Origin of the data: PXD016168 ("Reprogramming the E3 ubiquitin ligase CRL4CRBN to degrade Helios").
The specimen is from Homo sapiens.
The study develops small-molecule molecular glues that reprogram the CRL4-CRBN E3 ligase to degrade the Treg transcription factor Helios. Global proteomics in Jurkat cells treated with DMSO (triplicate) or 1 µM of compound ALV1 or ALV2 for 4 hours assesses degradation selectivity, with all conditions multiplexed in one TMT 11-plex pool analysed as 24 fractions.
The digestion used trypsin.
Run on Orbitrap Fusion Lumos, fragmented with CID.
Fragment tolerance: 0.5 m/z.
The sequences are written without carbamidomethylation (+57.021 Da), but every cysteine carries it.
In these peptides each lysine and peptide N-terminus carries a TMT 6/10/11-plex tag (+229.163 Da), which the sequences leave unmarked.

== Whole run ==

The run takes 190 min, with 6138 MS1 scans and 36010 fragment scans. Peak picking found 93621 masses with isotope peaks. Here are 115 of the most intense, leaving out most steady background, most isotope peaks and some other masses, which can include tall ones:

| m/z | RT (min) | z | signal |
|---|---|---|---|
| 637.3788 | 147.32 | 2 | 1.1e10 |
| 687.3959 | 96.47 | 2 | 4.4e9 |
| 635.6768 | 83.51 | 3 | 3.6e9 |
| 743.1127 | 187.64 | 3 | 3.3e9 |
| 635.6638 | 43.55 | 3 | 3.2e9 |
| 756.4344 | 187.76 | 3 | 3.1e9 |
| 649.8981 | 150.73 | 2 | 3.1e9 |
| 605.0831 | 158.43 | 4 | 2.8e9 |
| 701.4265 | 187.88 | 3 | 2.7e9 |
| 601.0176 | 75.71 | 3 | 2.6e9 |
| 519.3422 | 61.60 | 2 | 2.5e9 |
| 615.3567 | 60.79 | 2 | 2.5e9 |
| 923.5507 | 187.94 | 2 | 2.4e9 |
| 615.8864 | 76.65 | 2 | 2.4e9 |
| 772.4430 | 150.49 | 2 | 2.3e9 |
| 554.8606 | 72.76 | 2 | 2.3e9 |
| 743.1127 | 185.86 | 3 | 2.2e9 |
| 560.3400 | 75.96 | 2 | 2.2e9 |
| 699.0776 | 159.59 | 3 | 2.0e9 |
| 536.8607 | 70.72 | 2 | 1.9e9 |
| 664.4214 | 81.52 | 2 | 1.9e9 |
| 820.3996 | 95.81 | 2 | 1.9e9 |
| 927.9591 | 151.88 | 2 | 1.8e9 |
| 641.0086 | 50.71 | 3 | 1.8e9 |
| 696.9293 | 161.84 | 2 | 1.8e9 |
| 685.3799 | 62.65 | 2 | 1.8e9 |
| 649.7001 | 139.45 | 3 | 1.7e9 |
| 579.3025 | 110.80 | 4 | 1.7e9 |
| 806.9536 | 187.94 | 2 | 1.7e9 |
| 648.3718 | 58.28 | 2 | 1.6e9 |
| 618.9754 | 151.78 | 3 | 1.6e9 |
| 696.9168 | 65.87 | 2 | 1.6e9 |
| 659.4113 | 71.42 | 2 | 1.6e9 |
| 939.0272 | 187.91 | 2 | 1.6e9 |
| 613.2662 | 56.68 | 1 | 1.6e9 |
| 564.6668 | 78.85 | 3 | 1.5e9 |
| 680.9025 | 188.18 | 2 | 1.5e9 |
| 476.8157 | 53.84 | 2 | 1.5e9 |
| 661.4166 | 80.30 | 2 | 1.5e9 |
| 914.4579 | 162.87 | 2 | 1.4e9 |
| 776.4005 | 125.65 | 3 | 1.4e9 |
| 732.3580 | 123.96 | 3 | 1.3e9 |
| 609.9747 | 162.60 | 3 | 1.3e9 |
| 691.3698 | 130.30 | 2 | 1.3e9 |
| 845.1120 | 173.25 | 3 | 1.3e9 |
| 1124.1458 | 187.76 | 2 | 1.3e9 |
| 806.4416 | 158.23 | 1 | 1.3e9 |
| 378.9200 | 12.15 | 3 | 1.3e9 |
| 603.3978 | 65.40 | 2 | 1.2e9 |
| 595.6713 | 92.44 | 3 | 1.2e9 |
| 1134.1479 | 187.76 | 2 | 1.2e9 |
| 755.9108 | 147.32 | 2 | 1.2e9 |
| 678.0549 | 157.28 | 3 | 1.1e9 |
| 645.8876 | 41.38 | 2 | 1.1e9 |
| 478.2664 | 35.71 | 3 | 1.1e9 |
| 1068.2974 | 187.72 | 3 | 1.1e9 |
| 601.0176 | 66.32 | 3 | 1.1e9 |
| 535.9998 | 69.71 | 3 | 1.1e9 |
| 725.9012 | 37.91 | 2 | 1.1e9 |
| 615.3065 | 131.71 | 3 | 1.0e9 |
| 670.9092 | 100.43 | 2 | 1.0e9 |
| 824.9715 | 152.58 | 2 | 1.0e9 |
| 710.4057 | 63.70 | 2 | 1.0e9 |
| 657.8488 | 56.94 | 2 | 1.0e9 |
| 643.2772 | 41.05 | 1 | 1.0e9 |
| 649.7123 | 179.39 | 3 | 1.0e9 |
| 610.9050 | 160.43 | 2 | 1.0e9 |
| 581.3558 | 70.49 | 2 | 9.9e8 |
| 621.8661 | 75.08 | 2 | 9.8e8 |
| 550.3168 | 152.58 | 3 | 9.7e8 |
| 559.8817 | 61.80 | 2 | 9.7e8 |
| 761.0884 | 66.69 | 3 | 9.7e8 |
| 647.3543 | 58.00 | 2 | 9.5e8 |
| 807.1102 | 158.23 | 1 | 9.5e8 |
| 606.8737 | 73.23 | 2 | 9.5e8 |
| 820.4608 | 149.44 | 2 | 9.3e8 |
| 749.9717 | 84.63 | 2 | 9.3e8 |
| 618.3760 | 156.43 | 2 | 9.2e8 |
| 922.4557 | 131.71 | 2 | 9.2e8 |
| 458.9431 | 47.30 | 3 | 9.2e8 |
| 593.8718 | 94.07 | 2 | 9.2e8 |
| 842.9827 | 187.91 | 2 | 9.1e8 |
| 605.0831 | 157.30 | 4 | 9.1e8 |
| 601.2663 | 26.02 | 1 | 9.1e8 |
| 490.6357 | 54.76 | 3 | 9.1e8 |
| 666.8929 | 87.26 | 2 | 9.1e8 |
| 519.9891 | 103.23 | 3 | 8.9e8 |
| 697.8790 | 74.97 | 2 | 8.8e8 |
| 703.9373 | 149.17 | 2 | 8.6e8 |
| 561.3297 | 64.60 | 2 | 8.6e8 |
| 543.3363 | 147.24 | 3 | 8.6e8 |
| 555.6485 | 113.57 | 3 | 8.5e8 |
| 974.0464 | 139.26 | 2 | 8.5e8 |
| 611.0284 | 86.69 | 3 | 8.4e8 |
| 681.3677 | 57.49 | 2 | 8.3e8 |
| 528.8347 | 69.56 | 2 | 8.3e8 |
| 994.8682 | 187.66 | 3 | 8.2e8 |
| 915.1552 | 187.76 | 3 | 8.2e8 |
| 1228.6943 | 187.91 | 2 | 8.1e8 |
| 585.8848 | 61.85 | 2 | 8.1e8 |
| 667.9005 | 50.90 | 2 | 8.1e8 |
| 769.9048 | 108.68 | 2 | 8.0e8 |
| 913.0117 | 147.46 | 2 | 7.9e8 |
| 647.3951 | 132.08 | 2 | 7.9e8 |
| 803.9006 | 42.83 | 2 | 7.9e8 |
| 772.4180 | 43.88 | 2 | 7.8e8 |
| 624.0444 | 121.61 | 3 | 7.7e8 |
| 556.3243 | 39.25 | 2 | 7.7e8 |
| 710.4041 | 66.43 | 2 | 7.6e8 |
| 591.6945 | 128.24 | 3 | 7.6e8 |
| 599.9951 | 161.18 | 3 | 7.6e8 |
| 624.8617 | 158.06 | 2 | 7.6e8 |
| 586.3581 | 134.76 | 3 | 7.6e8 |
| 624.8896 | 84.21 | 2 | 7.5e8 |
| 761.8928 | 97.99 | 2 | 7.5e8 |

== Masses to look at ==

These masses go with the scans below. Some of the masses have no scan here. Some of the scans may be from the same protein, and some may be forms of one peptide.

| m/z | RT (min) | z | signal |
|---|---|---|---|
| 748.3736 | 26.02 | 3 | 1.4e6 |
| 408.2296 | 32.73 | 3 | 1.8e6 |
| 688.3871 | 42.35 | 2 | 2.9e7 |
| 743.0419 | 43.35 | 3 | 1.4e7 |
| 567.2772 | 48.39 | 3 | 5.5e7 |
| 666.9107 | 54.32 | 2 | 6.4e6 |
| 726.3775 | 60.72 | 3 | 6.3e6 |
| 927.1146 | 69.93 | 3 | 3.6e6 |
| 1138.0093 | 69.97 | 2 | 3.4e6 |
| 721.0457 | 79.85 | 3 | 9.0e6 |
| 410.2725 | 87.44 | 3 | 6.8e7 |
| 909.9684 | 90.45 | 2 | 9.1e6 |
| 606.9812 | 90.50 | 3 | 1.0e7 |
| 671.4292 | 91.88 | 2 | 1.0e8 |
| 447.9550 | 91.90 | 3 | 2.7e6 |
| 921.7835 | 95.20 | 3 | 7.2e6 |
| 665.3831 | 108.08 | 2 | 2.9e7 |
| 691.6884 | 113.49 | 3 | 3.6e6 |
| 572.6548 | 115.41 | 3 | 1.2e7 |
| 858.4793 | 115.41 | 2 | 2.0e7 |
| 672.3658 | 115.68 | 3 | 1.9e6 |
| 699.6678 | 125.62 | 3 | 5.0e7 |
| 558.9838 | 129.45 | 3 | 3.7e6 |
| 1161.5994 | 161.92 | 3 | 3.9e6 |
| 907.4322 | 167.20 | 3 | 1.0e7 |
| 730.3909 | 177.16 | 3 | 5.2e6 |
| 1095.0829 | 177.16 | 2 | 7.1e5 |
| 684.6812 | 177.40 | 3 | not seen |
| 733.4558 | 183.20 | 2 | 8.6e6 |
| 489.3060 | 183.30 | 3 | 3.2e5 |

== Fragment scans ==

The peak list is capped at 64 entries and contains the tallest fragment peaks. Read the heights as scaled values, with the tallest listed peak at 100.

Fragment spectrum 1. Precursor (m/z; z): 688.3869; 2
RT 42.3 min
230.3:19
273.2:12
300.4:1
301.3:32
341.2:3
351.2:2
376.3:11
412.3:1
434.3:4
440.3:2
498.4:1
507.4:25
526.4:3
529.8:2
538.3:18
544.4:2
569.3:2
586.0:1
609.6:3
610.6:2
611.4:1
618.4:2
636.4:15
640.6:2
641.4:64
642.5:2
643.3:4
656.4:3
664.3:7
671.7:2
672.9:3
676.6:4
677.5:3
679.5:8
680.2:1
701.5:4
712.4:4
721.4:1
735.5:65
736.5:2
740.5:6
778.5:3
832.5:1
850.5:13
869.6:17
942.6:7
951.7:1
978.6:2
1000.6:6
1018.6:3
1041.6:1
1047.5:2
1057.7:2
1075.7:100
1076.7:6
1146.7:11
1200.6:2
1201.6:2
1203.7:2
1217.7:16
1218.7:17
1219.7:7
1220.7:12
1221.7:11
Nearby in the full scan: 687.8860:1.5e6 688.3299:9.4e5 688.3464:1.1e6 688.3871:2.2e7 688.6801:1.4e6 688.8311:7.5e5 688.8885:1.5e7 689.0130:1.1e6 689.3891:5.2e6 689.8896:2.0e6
Top candidate: APQDVEMK
Certainty: 99%
Also possible: none
From: 26S proteasome non-ATPase regulatory subunit 3 (PSMD3, O43242) (or a close relative)
Peak assignments: 273.2 a1, 301.3 b1, 376.3 y1, 507.4 y2, 526.4 b3, 538.3 y7^2+, 636.4 y3, 641.4 b4, 642.5 b4 M+1, 679.5 precursor-H2O^2+, 712.4 a5, 735.5 y4, 736.5 y4 M+1, 740.5 b5, 850.5 y5, 869.6 b6, 978.6 y6, 1000.6 b7, 1075.7 y7, 1076.7 y7 M+1

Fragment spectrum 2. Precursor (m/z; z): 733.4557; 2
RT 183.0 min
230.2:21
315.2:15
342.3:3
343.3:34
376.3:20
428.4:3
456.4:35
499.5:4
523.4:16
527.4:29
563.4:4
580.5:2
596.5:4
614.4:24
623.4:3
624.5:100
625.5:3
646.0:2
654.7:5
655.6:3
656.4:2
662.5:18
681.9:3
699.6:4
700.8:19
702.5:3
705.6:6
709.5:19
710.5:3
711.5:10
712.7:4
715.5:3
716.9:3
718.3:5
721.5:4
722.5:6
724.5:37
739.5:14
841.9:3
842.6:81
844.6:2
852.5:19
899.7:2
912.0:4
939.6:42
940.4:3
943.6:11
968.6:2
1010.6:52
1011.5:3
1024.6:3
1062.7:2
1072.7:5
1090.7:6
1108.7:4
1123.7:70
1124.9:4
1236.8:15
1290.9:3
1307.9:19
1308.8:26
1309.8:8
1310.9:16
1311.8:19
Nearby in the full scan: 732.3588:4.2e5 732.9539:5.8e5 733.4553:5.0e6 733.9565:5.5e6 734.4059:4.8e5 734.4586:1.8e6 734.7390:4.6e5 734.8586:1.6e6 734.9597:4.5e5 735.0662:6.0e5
Top candidate: ILASLDTFK
Certainty: 99%
Also possible: none
From: Beta-centractin (ACTR1B, P42025) (or a close relative)
Peak assignments: 315.2 a1, 343.3 b1, 376.3 y1, 428.4 a2, 456.4 b2, 499.5 a3, 523.4 y2, 527.4 b3, 596.5 b4-H2O, 614.4 b4, 624.5 y3, 625.5 y3 M+1, 699.6 a5, 709.5 b5-H2O, 710.5 b5-H2O M+1, 721.5 y4-H2O, 722.5 y4-NH3, 724.5 precursor-H2O^2+, 739.5 y4, 842.6 b6, 852.5 y5, 939.6 y6, 943.6 b7, 1010.6 y7, 1011.5 y7 M+1, 1062.7 a8, 1072.7 b8-H2O, 1090.7 b8, 1123.7 y8, 1124.9 y8 M+1

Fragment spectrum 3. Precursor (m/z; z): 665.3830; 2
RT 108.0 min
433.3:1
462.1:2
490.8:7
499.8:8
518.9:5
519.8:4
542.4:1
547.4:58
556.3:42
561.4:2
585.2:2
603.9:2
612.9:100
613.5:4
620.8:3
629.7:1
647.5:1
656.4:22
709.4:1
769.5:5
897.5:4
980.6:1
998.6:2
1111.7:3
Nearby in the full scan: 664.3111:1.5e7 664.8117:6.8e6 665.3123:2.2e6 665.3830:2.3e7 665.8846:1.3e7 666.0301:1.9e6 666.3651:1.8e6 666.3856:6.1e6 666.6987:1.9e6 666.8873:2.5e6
Top candidate: SPQQVQTLLS
Certainty: 90%
Also possible: none
From: Conserved oligomeric Golgi complex subunit 6 (COG6, Q9Y2V7)
Peak assignments: 433.3 y4, 542.4 b3, 561.4 y5, 656.4 precursor-H2O^2+, 769.5 b5, 897.5 b6, 980.6 b7-H2O, 998.6 b7, 1111.7 b8

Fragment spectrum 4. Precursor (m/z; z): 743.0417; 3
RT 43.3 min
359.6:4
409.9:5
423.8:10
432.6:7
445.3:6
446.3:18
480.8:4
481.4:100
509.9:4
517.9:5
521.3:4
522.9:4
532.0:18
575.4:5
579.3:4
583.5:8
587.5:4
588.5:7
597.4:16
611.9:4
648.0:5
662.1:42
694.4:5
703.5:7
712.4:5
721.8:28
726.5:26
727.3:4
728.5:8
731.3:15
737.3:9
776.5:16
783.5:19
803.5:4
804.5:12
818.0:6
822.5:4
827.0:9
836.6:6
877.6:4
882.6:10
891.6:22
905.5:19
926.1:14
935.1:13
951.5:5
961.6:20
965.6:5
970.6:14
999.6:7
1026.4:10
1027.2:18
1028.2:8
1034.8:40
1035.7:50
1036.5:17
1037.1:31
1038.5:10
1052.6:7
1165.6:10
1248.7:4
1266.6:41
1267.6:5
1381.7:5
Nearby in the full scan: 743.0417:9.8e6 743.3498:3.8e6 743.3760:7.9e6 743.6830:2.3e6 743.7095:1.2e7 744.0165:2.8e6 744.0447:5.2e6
Top candidate: KMQDTMEENSESALR
Certainty: 99%
Also possible: none
From: Tyrosine-protein phosphatase non-receptor type 2 (PTPN2, P17706)
Peak assignments: 423.8 b3^2+, 446.3 y4, 481.4 b4^2+, 517.9 y9^2+, 532.0 b5^2+, 575.4 y5, 583.5 y10^2+, 587.5 b1, 597.4 b6^2+, 662.1 b7^2+, 726.5 b8^2+, 737.3 precursor-H2O^3+, 776.5 y7, 783.5 b9^2+, 818.0 b10-H2O^2+, 827.0 b10^2+, 882.6 b11-H2O^2+, 891.6 b11^2+, 905.5 y8, 926.1 b12-H2O^2+, 935.1 b12^2+, 961.6 b4, 970.6 b13^2+, 1027.2 b14^2+, 1165.6 y10, 1248.7 y11-H2O, 1266.6 y11, 1267.6 y11 M+1, 1381.7 y12

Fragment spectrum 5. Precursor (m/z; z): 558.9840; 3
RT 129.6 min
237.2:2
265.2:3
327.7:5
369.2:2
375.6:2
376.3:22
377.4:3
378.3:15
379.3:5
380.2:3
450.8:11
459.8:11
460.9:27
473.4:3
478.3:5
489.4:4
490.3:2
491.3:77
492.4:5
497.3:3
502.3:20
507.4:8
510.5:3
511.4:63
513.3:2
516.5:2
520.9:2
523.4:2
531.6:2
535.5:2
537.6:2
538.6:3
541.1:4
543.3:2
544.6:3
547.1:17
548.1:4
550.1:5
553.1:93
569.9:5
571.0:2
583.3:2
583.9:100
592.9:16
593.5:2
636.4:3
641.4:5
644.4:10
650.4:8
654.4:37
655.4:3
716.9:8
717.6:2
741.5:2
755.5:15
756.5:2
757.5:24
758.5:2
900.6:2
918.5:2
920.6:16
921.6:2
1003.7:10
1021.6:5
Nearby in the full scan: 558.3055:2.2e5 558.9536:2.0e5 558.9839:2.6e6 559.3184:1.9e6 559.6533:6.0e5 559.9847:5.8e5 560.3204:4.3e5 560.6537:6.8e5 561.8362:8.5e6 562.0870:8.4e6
Top candidate: TLAELYTYDK
Certainty: 99%
Also possible: none
From: Vacuolar protein sorting-associated protein 41 homolog (VPS41, P49754)
Peak assignments: 327.7 y3^2+, 376.3 y1, 377.4 y1 M+1, 378.3 y4^2+, 450.8 y5-H2O^2+, 459.8 y5^2+, 460.9 b6^2+, 473.4 y2-H2O, 491.3 y2, 492.4 y2 M+1, 502.3 b7-H2O^2+, 507.4 y6-H2O^2+, 511.4 b7^2+, 516.5 y6^2+, 553.1 precursor-H2O^3+, 583.9 b8-H2O^2+, 592.9 b8^2+, 636.4 y3-H2O, 641.4 b9-H2O^2+, 644.4 b4, 650.4 b9^2+, 654.4 y3, 655.4 y3 M+1, 755.5 y4, 756.5 y4 M+1, 757.5 b5, 758.5 b5 M+1, 918.5 y5, 920.6 b6, 921.6 b6 M+1, 1003.7 b7-H2O, 1021.6 b7

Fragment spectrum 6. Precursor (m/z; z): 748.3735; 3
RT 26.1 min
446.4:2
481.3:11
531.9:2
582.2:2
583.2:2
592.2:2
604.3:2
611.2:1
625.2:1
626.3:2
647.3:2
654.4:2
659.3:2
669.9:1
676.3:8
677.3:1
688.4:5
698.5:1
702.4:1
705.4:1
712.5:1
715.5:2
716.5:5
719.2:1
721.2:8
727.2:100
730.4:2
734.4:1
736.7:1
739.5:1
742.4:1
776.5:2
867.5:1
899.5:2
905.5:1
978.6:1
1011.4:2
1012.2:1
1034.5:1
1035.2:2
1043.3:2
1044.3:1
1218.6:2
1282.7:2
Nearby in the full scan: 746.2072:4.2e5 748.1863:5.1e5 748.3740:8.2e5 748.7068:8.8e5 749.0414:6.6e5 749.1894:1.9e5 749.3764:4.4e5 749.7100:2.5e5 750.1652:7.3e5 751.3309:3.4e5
Top candidate: KMQDTM[Oxidation]EENSESALR
Certainty: 90%
Also possible: none
From: Tyrosine-protein phosphatase non-receptor type 2 (PTPN2, P17706)
Peak assignments: 481.3 b4^2+, 1282.7 y11

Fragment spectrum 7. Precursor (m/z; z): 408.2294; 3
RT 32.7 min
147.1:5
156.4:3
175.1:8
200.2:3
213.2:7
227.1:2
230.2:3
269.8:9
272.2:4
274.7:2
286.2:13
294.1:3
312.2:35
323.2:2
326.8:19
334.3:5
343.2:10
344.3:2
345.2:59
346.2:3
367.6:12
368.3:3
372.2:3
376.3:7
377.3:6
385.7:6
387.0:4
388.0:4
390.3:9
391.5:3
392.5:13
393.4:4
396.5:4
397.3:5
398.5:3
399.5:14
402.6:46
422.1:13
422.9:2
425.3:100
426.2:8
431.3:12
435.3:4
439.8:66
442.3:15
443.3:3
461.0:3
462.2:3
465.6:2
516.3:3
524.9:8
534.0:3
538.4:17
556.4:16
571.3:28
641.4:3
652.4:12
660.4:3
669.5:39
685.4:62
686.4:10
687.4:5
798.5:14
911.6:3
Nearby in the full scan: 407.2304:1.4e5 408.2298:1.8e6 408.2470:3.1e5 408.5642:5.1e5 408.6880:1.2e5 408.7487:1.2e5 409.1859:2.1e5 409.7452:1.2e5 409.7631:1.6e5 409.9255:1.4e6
Top candidate: DPENILHR
Certainty: 99%
Also possible: none
From: Conserved oligomeric Golgi complex subunit 6 (COG6, Q9Y2V7)
Peak assignments: 175.1 y1, 269.8 y4^2+, 286.2 b3^2+, 312.2 y2, 326.8 y5^2+, 343.2 b4^2+, 345.2 b1, 402.6 precursor-H2O^3+, 425.3 y3, 426.2 y3 M+1, 439.8 y7^2+, 442.3 b2, 443.3 b2 M+1, 524.9 b7^2+, 538.4 y4, 571.3 b3, 652.4 y5, 685.4 b4, 686.4 b4 M+1, 798.5 b5, 911.6 b6

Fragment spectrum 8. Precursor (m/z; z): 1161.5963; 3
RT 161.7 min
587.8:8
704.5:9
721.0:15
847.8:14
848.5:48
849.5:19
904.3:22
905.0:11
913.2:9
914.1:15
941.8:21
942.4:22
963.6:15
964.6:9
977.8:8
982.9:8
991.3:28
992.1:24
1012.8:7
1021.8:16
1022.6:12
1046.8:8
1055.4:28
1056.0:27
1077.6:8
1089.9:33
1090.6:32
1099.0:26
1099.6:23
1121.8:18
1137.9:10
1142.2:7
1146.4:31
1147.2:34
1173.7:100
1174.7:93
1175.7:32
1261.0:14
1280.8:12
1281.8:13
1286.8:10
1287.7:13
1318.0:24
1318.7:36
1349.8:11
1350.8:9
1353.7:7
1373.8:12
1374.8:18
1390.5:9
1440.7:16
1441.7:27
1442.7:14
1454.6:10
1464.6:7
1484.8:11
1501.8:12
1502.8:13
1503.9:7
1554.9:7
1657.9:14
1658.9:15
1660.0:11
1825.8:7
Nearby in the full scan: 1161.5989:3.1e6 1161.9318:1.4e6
Top candidate: VNLHEGN[Deamidated]TWCPSSLGVQSLPLDGSGAAEK
Certainty: 40%
Also possible: VN[Deamidated]LHEGNTWCPSSLGVQSLPLDGSGAAEK, 35%
Too few site-determining ions to place the modification firmly.
From: HEAT repeat-containing protein 6 (HEATR6, Q6AI08), if the peptide is right
Peak assignments (best match): 704.5 y5, 848.5 y7, 849.5 y7 M+1, 942.4 b15^2+, 963.6 y8, 964.6 y8 M+1, 1012.8 y19-H2O^2+, 1021.8 y19^2+, 1055.4 b17^2+, 1077.6 b8-H2O, 1089.9 b18-H2O^2+, 1099.0 b18^2+, 1173.7 y10, 1174.7 y10 M+1, 1261.0 b21^2+, 1281.8 b9, 1286.8 y11, 1318.0 b22^2+, 1373.8 y12, 1390.5 b24^2+, 1441.7 b10, 1442.7 b10 M+1, 1454.6 b26^2+, 1464.6 y26^2+, 1484.8 y13-NH3, 1501.8 y13, 1502.8 y13 M+1, 1657.9 y15, 1658.9 y15 M+1, 1825.8 b14

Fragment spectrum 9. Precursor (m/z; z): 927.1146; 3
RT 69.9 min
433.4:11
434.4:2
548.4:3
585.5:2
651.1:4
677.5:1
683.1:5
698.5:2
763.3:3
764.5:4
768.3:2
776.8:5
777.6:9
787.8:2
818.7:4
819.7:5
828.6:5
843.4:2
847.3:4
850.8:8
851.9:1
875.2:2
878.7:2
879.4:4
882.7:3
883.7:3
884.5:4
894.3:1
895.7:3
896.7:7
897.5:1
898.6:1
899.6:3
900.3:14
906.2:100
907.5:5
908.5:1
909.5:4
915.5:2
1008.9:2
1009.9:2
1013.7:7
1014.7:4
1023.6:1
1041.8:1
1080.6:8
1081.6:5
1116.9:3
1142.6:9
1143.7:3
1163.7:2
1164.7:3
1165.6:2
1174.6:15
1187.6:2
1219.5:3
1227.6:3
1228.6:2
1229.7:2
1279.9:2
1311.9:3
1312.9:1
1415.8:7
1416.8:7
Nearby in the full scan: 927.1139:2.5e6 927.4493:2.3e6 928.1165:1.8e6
Top candidate: INQISLDESGEHM[Oxidation]GVCSEDGK
Certainty: 99%
Also possible: none
From: Vacuolar protein sorting-associated protein 41 homolog (VPS41, P49754)
Peak assignments: 433.4 y2, 434.4 y2 M+1, 548.4 y3, 683.1 y10^2+, 698.5 b4, 764.5 y5, 850.8 b13^2+, 907.5 y6-NH3, 908.5 y6-NH3 M+1, 1013.7 b7, 1014.7 b7 M+1, 1023.6 y7, 1080.6 y8, 1081.6 y8 M+1, 1142.6 b8, 1143.7 b8 M+1, 1227.6 y9, 1228.6 y9 M+1, 1415.8 b11, 1416.8 b11 M+1

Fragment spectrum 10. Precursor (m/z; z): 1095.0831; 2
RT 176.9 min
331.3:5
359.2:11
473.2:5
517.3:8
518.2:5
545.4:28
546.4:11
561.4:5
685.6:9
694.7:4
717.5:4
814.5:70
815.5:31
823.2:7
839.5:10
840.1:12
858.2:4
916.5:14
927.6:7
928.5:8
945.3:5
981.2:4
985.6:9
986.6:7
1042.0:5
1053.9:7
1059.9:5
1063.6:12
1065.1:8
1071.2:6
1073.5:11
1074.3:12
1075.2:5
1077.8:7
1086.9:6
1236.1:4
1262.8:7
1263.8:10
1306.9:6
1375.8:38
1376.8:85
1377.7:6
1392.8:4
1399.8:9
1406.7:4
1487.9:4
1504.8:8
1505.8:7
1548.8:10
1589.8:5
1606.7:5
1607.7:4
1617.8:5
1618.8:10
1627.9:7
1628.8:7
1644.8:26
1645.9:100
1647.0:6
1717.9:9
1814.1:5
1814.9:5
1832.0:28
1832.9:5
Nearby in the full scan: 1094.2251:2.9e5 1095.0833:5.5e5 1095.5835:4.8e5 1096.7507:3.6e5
Top candidate: EWPGDLYNNSVIVQAVR
Certainty: 99%
Also possible: none
From: Vacuolar protein sorting-associated protein 41 homolog (VPS41, P49754)
Peak assignments: 331.3 a1, 359.2 b1, 473.2 y4, 517.3 a2, 545.4 b2, 546.4 b2 M+1, 685.6 y6, 814.5 b5, 815.5 b5 M+1, 823.2 y15^2+, 916.5 y16^2+, 927.6 b6, 985.6 y9, 986.6 y9 M+1, 1262.8 y11, 1375.8 y12, 1487.9 b11-NH3, 1504.8 b11, 1505.8 b11 M+1, 1589.8 a12, 1617.8 b12, 1627.9 y15-NH3, 1628.8 y15-NH3 M+1, 1644.8 y15, 1814.1 y16-NH3

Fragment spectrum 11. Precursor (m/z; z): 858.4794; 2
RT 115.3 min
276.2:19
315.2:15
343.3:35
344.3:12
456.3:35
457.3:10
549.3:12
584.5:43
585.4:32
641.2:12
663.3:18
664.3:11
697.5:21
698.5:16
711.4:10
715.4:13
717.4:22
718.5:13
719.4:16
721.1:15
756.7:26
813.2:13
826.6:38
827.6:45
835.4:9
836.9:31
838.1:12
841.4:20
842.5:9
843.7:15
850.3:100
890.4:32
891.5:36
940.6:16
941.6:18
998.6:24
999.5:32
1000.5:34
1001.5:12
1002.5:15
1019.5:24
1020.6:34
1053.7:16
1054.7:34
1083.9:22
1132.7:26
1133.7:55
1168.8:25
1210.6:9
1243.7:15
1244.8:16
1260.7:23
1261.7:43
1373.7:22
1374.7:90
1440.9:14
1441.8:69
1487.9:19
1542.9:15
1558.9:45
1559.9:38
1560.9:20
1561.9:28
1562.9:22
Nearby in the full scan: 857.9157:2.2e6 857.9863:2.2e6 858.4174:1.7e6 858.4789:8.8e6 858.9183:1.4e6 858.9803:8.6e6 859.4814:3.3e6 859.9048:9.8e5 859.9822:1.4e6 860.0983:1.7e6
Top candidate: LLQLENINSGETR
Certainty: 99%
Also possible: none
From: Tyrosine-protein phosphatase non-receptor type 2 (PTPN2, P17706)
Peak assignments: 276.2 y2, 315.2 a1, 343.3 b1, 456.3 b2, 457.3 b2 M+1, 549.3 y5, 584.5 b3, 663.3 y6, 697.5 b4, 826.6 b5, 850.3 precursor-NH3^2+, 890.4 y8, 940.6 b6, 1002.5 y9-NH3, 1019.5 y9, 1053.7 b7, 1132.7 y10, 1243.7 y11-NH3, 1260.7 y11, 1373.7 y12, 1440.9 b11

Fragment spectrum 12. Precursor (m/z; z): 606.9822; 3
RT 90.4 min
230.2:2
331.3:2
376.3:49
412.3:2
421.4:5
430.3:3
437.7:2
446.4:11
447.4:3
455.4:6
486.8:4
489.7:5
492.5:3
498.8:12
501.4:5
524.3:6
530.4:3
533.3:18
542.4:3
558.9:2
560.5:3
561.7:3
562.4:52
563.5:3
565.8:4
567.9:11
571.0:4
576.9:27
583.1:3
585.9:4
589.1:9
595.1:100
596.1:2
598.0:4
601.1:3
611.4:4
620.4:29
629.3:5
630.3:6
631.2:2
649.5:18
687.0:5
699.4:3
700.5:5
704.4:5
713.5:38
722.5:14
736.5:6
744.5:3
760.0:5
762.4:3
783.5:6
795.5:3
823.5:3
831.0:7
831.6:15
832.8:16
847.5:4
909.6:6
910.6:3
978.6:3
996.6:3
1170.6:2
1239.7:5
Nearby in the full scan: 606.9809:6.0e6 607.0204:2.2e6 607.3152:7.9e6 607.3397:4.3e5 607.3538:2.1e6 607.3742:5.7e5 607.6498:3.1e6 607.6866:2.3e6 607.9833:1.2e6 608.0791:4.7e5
Top candidate: DGVSSSFSSSSWK
Certainty: 99%
Also possible: none
From: HEAT repeat-containing protein 6 (HEATR6, Q6AI08)
Peak assignments: 376.3 y1, 412.3 y5^2+, 446.4 b7-H2O^2+, 455.4 b7^2+, 498.8 b8^2+, 501.4 b3, 533.3 b9-H2O^2+, 542.4 b9^2+, 562.4 y2, 563.5 y2 M+1, 576.9 b10-H2O^2+, 585.9 b10^2+, 620.4 b11-H2O^2+, 649.5 y3, 713.5 b12-H2O^2+, 722.5 b12^2+, 736.5 y4, 744.5 b6-H2O, 762.4 b6, 823.5 y5, 909.6 b7, 996.6 b8, 1170.6 b10, 1239.7 b11-H2O

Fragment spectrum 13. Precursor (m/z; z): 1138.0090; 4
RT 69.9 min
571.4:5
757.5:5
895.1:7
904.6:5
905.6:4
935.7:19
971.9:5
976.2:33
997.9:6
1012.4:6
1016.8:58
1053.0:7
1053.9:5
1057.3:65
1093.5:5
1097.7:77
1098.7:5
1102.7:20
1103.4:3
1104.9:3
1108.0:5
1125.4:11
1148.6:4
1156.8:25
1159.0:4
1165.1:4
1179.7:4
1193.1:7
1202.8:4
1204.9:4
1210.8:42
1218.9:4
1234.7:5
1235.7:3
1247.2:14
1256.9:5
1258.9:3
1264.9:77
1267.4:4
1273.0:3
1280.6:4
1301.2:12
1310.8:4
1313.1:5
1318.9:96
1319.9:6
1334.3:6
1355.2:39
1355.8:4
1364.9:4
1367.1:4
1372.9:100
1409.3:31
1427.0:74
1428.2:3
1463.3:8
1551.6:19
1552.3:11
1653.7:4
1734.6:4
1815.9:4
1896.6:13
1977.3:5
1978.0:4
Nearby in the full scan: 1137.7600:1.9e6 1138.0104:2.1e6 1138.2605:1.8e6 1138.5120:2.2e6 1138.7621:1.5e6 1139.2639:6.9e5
Top candidate: unknown

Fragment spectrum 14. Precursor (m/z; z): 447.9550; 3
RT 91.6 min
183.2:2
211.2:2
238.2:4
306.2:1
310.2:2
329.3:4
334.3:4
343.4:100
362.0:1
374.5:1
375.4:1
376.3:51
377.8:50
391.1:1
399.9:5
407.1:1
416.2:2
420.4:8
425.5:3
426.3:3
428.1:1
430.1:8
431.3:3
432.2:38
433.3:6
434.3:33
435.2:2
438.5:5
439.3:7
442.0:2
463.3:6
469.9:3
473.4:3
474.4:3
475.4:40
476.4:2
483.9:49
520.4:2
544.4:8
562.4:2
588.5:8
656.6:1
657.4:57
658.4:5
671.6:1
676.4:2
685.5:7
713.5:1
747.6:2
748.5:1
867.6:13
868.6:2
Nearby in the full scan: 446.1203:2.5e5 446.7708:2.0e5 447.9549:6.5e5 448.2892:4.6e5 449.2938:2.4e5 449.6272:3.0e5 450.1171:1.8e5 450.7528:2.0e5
Top candidate: QGELPLVK
Certainty: 99%
Also possible: none
From: Cleavage and polyadenylation specificity factor subunit 1 (CPSF1, Q10570)
Peak assignments: 238.2 y2^2+, 329.3 b4^2+, 343.4 y4^2+, 376.3 y1, 377.8 b5^2+, 399.9 y5^2+, 425.5 b6-H2O^2+, 434.3 b6^2+, 475.4 y2, 476.4 y2 M+1, 483.9 b7^2+, 544.4 b3, 588.5 y3, 657.4 b4, 658.4 b4 M+1, 685.5 y4, 867.6 b6, 868.6 b6 M+1

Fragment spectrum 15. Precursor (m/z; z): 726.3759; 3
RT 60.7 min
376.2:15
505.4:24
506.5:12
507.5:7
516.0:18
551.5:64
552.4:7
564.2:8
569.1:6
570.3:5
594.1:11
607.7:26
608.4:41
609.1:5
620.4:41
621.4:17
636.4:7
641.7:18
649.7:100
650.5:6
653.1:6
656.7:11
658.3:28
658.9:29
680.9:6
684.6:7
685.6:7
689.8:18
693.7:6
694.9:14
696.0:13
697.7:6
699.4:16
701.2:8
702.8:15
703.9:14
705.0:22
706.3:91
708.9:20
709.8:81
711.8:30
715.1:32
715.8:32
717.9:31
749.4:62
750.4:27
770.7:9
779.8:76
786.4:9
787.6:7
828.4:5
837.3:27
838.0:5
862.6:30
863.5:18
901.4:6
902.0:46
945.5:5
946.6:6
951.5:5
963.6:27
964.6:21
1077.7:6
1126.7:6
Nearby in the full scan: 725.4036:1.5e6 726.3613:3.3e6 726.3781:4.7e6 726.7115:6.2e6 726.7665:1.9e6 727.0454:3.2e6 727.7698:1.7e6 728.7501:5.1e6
Top candidate: TM[Oxidation]HDSVNALTLEDEK
Certainty: 99%
Also possible: none
From: VPS35 endosomal protein-sorting factor-like (VPS35L, Q7Z3J2)
Peak assignments: 376.2 y1, 505.4 y2, 516.0 b7^2+, 551.5 b8^2+, 607.7 b9^2+, 620.4 y3, 621.4 y3 M+1, 658.3 b10^2+, 680.9 y10^2+, 715.1 b11^2+, 749.4 y4, 750.4 y4 M+1, 779.8 b12^2+, 837.3 b13^2+, 862.6 y5, 863.5 y5 M+1, 945.5 y6-H2O, 946.6 y6-NH3, 963.6 y6, 964.6 y6 M+1

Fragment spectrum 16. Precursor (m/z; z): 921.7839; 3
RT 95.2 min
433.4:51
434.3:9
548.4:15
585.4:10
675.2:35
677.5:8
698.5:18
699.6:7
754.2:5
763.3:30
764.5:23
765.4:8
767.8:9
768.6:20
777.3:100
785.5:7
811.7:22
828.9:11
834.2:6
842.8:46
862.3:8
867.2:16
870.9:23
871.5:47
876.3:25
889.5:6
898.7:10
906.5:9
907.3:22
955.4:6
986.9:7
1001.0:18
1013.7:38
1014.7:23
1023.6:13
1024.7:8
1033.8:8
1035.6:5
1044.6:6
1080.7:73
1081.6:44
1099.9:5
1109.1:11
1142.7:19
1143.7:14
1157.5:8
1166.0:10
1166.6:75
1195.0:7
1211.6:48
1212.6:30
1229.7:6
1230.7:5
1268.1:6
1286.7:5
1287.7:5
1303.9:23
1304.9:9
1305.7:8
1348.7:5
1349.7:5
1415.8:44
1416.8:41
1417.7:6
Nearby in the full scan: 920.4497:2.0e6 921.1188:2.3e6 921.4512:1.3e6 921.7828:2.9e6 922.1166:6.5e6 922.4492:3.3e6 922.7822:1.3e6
Against scan 9, the neutral mass is about 15.99 Da lighter. Recurring here: that scan's b7, b8, b11, y2, y3, y5, y7 and y8. Shifted by that mass, divided by the ion's charge: scan 9's b13^2+ to 842.8, y9 to 1211.6, y10^2+ to 675.2.
Top candidate: INQISLDESGEHMGVCSEDGK
Certainty: 99%
Also possible: none
From: Vacuolar protein sorting-associated protein 41 homolog (VPS41, P49754)
Peak assignments: 433.4 y2, 434.3 y2 M+1, 548.4 y3, 585.4 b3, 675.2 y10^2+, 677.5 y4, 698.5 b4, 764.5 y5, 765.4 y5 M+1, 767.8 y12^2+ or b12-H2O^2+, 777.3 b12^2+, 785.5 b5, 811.7 y13^2+, 842.8 b13^2+, 870.9 b14^2+, 876.3 y14^2+, 898.7 b6, 906.5 y6-H2O, 1001.0 b16^2+, 1013.7 b7, 1014.7 b7 M+1, 1023.6 y7, 1024.7 y7 M+1, 1033.8 y17^2+, 1080.7 y8, 1081.6 y8 M+1, 1142.7 b8, 1143.7 b8 M+1, 1166.0 b19^2+, 1211.6 y9, 1212.6 y9 M+1, 1229.7 b9, 1230.7 b9 M+1, 1286.7 b10, 1287.7 b10 M+1, 1348.7 y10, 1349.7 y10 M+1, 1415.8 b11, 1416.8 b11 M+1

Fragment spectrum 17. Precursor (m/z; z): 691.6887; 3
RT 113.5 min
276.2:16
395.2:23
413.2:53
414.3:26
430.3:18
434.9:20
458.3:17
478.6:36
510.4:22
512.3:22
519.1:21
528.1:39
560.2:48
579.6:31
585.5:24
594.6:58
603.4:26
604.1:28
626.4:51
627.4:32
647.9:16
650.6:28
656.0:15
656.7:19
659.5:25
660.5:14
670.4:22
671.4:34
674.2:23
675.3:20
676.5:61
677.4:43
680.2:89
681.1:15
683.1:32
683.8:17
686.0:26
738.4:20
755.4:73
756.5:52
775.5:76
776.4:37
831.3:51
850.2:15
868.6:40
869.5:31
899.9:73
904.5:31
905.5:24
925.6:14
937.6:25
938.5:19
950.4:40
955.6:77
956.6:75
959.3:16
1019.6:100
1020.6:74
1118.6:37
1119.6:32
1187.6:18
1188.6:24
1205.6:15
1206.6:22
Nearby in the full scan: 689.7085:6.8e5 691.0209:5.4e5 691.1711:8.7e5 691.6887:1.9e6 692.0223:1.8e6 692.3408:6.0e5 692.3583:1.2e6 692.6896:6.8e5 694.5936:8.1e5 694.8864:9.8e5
Top candidate: LMSDVEDVSLENVHTR
Certainty: 99%
Also possible: none
From: Bromodomain and WD repeat-containing protein 1 (BRWD1, Q9NSI6)
Peak assignments: 276.2 y2, 395.2 y3-H2O, 413.2 y3, 434.9 y7^2+, 478.6 y8^2+, 512.3 y4, 528.1 y9^2+, 560.2 b8^2+, 585.5 y10^2+, 594.6 b9-H2O^2+, 603.4 b9^2+, 626.4 y5, 676.5 b4, 686.0 precursor-H2O^3+, 738.4 y6-NH3, 755.4 y6, 775.5 b5, 776.4 b5 M+1, 831.3 b13^2+, 868.6 y7, 899.9 b14^2+, 904.5 b6, 937.6 y8-H2O, 950.4 b15^2+, 955.6 y8, 1019.6 b7, 1020.6 b7 M+1, 1118.6 b8, 1119.6 b8 M+1, 1205.6 b9

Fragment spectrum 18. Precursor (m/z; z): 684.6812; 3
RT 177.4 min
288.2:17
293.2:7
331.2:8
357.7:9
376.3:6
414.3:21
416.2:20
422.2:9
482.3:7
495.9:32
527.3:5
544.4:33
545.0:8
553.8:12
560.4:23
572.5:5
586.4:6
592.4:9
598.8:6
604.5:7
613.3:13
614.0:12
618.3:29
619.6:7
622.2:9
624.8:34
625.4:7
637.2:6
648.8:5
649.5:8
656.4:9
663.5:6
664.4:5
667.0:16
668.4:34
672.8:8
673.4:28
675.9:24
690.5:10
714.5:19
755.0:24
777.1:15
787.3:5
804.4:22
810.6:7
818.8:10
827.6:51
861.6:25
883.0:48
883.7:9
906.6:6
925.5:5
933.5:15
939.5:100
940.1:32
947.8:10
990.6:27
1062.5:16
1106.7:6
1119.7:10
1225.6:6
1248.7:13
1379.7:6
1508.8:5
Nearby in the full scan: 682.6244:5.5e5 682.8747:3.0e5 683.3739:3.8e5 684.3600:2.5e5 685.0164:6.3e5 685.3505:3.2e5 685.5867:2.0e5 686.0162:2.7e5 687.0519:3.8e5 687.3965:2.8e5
Top candidate: EVQQLYEEMEQQIR
Certainty: 99%
Also possible: none
From: Ras-related protein Rab-44 (RAB44, Q7Z6P3)
Peak assignments: 288.2 y2, 331.2 a1, 414.3 b5^2+, 416.2 y3, 495.9 b6^2+, 527.3 y4-NH3, 544.4 y4, 560.4 b7^2+, 586.4 b3, 604.5 y9-H2O^2+, 613.3 y9^2+, 624.8 b8^2+, 656.4 y5-NH3, 673.4 y5, 690.5 b9^2+, 714.5 b4, 755.0 b10^2+, 787.3 y6-NH3, 804.4 y6, 818.8 b11^2+, 827.6 b5, 883.0 b12^2+, 933.5 y7, 939.5 b13^2+, 990.6 b6, 1062.5 y8, 1119.7 b7, 1225.6 y9, 1248.7 b8, 1379.7 b9, 1508.8 b10

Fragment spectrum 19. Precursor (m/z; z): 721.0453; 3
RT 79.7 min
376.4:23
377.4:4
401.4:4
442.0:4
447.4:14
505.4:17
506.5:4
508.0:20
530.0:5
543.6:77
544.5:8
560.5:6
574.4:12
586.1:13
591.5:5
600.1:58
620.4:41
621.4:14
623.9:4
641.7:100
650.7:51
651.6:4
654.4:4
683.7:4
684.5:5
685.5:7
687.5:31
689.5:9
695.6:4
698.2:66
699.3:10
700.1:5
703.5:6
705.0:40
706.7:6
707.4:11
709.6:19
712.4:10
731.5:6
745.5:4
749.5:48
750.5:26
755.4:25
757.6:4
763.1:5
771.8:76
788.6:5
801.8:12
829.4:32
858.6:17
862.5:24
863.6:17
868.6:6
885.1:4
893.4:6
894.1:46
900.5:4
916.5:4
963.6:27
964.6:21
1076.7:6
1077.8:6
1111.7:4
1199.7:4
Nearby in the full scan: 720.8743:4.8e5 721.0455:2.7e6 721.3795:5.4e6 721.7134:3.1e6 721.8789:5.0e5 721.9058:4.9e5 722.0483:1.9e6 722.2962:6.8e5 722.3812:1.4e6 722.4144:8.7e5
Relative to scan 15, the neutral mass is about 15.99 Da lighter. The peaks in common include scan 15's y1, y2, y3, y4, y5 and y6. Shifted by that mass, divided by the ion's charge: that scan's b7^2+ to 508.0, b8^2+ to 543.6, b9^2+ to 600.1, b10^2+ to 650.7, b12^2+ to 771.8.
Top candidate: TMHDSVNALTLEDEK
Certainty: 99%
Also possible: none
From: VPS35 endosomal protein-sorting factor-like (VPS35L, Q7Z3J2)
Peak assignments: 376.4 y1, 377.4 y1 M+1, 401.4 b5^2+, 505.4 y2, 506.5 y2 M+1, 508.0 b7^2+, 543.6 b8^2+, 574.4 y8^2+, 600.1 b9^2+, 620.4 y3, 621.4 y3 M+1, 650.7 b10^2+, 731.5 y4-H2O, 749.5 y4, 750.5 y4 M+1, 771.8 b12^2+, 862.5 y5, 863.6 y5 M+1, 893.4 b14^2+, 900.5 b6, 963.6 y6, 964.6 y6 M+1, 1076.7 y7

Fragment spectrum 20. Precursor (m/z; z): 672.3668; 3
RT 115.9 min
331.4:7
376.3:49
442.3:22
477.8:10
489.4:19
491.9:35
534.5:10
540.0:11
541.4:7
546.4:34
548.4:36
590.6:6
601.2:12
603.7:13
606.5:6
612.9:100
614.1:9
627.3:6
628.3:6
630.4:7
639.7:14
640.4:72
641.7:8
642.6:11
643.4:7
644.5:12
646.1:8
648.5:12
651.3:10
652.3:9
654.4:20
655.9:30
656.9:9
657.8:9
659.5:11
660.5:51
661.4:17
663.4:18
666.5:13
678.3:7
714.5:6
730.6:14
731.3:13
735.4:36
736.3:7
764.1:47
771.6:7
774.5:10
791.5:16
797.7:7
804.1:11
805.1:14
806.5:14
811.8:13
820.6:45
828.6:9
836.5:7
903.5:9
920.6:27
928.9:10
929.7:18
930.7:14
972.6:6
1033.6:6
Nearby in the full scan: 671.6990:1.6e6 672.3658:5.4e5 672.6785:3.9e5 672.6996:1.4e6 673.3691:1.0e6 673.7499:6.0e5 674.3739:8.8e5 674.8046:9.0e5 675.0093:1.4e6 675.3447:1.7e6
Top candidate: NWHTDVIEMNGIK
Certainty: 99%
Also possible: none
From: Active breakpoint cluster region-related protein (ABR, Q12979)
Peak assignments: 376.3 y1, 442.3 b5^2+, 489.4 y2, 491.9 b6^2+, 546.4 y3, 548.4 b7^2+, 612.9 b8^2+, 660.5 y4, 661.4 y4 M+1, 678.3 b9^2+, 735.4 b10^2+, 764.1 b11^2+, 774.5 y5-NH3, 791.5 y5, 820.6 b12^2+, 836.5 y12^2+, 903.5 y6-NH3, 920.6 y6, 1033.6 y7

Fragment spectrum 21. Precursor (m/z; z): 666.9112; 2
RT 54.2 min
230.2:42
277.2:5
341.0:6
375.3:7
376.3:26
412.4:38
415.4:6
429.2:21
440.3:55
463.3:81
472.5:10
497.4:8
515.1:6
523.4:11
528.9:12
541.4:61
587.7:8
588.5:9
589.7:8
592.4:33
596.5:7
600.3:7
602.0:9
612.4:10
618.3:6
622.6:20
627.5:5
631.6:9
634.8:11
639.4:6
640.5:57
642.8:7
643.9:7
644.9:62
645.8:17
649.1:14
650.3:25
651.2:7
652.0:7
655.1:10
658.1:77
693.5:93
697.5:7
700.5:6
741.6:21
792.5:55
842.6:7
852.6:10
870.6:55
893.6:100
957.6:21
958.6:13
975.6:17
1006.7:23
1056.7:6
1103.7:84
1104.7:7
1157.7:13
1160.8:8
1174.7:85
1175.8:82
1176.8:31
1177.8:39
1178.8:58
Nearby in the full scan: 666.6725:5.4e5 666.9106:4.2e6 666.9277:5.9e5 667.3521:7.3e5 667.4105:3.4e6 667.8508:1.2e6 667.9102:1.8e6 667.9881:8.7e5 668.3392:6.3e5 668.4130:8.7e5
Top candidate: PITVTESK
Certainty: 99%
Also possible: none
From: VPS35 endosomal protein-sorting factor-like (VPS35L, Q7Z3J2)
Peak assignments: 376.3 y1, 412.4 a2, 440.3 b2, 463.3 y2, 523.4 b3-H2O, 541.4 b3, 592.4 y3, 612.4 a4, 622.6 b4-H2O, 640.5 b4, 658.1 precursor-H2O^2+, 693.5 y4, 741.6 b5, 792.5 y5, 842.6 a6, 852.6 b6-H2O, 870.6 b6, 893.6 y6, 957.6 b7, 958.6 b7 M+1, 1006.7 y7

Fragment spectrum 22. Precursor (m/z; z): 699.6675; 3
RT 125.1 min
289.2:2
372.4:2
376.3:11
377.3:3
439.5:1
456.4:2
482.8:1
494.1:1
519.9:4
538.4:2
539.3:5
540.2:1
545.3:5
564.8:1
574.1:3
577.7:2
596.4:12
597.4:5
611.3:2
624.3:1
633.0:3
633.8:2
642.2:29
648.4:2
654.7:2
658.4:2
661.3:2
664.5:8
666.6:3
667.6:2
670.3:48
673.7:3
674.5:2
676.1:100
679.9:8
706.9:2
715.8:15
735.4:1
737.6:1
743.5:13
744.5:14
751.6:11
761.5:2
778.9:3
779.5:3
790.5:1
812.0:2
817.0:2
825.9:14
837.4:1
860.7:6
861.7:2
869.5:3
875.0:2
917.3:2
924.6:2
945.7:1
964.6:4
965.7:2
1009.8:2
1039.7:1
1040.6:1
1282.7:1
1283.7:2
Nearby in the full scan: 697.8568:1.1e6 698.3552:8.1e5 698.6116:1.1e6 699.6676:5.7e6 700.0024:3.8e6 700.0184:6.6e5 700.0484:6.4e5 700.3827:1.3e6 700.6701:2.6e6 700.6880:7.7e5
Top candidate: no reliable match

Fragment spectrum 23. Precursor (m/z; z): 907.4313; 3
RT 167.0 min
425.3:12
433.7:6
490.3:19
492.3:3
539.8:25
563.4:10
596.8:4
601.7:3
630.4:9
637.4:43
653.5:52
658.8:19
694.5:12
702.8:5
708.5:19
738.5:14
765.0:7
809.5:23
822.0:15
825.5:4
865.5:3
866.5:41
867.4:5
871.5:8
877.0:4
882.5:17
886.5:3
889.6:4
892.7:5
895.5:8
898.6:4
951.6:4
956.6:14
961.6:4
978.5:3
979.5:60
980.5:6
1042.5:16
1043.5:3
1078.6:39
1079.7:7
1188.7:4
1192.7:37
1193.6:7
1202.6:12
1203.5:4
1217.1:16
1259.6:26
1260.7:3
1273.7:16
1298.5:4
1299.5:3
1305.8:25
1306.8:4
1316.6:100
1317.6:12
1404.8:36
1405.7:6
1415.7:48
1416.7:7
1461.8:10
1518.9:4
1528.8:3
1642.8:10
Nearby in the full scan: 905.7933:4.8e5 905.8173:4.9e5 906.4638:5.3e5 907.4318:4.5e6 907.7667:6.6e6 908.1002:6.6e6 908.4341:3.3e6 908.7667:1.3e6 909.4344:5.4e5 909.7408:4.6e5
Top candidate: DFAMDGLVNIVGGCCGSTPDHIR
Certainty: 99%
Also possible: none
From: Methionine synthase (MTR, Q99707)
Peak assignments: 425.3 y3, 492.3 b2, 539.8 b8^2+, 563.4 b3, 630.4 y11^2+, 637.4 y5, 653.5 b10^2+, 658.8 y12^2+, 694.5 b4, 708.5 y13^2+, 738.5 y6, 765.0 y14^2+, 809.5 b5, 822.0 y15^2+, 825.5 y7, 865.5 y8-NH3, 866.5 b6, 867.4 b6 M+1, 871.5 y16^2+, 882.5 y8, 951.6 a7, 956.6 y18^2+, 961.6 b7-H2O, 979.5 b7, 980.5 b7 M+1, 1042.5 y9, 1043.5 y9 M+1, 1078.6 b8, 1188.7 y22^2+, 1192.7 b9, 1193.6 b9 M+1, 1202.6 y10, 1203.5 y10 M+1, 1217.1 b21^2+, 1259.6 y11, 1260.7 y11 M+1, 1273.7 b22^2+, 1305.8 b10, 1306.8 b10 M+1, 1316.6 y12, 1317.6 y12 M+1, 1404.8 b11, 1405.7 b11 M+1, 1415.7 y13, 1416.7 y13 M+1, 1461.8 b12, 1518.9 b13, 1528.8 y14, 1642.8 y15

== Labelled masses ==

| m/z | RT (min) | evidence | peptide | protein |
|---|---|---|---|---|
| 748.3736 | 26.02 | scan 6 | KMQDTM[Oxidation]EENSESALR | PTPN2 |
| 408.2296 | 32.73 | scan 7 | DPENILHR | COG6 |
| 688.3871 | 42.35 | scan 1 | APQDVEMK | PSMD3 (or a close relative) |
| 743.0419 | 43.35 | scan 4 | KMQDTMEENSESALR | PTPN2 |
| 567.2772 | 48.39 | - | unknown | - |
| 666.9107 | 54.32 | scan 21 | PITVTESK | VPS35L |
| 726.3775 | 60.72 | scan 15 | TM[Oxidation]HDSVNALTLEDEK | VPS35L |
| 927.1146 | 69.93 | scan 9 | INQISLDESGEHM[Oxidation]GVCSEDGK | VPS41 |
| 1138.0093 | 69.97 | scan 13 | unknown | - |
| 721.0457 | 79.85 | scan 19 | TMHDSVNALTLEDEK | VPS35L |
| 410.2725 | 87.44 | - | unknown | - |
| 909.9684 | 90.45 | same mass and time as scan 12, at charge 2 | DGVSSSFSSSSWK | HEATR6 |
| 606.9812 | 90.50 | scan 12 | DGVSSSFSSSSWK | HEATR6 |
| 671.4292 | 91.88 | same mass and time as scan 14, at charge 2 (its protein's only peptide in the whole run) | QGELPLVK | CPSF1 (rests on one peptide) |
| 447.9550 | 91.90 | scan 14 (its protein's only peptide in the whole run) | QGELPLVK | CPSF1 (rests on one peptide) |
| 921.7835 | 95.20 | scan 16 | INQISLDESGEHMGVCSEDGK | VPS41 |
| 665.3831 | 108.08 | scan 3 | SPQQVQTLLS | COG6 |
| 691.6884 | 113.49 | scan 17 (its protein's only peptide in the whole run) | LMSDVEDVSLENVHTR | BRWD1 (rests on one peptide) |
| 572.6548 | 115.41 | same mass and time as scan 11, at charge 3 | LLQLENINSGETR | PTPN2 |
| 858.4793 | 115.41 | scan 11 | LLQLENINSGETR | PTPN2 |
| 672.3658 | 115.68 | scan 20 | NWHTDVIEMNGIK | ABR |
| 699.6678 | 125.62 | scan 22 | unknown | - |
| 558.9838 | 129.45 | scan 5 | TLAELYTYDK | VPS41 |
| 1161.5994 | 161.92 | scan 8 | VNLHEGN[Deamidated]TWCPSSLGVQSLPLDGSGAAEK (only a guess) | HEATR6, if the peptide is right |
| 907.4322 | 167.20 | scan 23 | DFAMDGLVNIVGGCCGSTPDHIR | MTR |
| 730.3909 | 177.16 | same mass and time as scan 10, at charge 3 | EWPGDLYNNSVIVQAVR | VPS41 |
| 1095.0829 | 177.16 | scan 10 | EWPGDLYNNSVIVQAVR | VPS41 |
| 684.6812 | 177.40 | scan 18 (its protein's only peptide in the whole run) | EVQQLYEEMEQQIR | RAB44 (rests on one peptide) |
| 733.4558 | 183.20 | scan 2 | ILASLDTFK | ACTR1B (or a close relative) |
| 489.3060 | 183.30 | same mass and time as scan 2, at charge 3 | ILASLDTFK | ACTR1B (or a close relative) |

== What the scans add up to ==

- Scans 3 and 7: 2 peptides of Conserved oligomeric Golgi complex subunit 6 (COG6, Q9Y2V7). These scans cover residues 640-657 of its 657 residues.
- Scans 4, 6 and 11: 2 peptides of Tyrosine-protein phosphatase non-receptor type 2 (PTPN2, P17706). These scans cover residues 158-170 and 336-350 of its 415 residues.
- Scans 5, 9, 10 and 16: 3 peptides of Vacuolar protein sorting-associated protein 41 homolog (VPS41, P49754). These scans cover residues 87-107, 482-498 and 513-522 of its 854 residues.
- Scans 15, 19 and 21: 2 peptides of VPS35 endosomal protein-sorting factor-like (VPS35L, Q7Z3J2). These scans cover residues 37-44 and 616-630 of its 963 residues.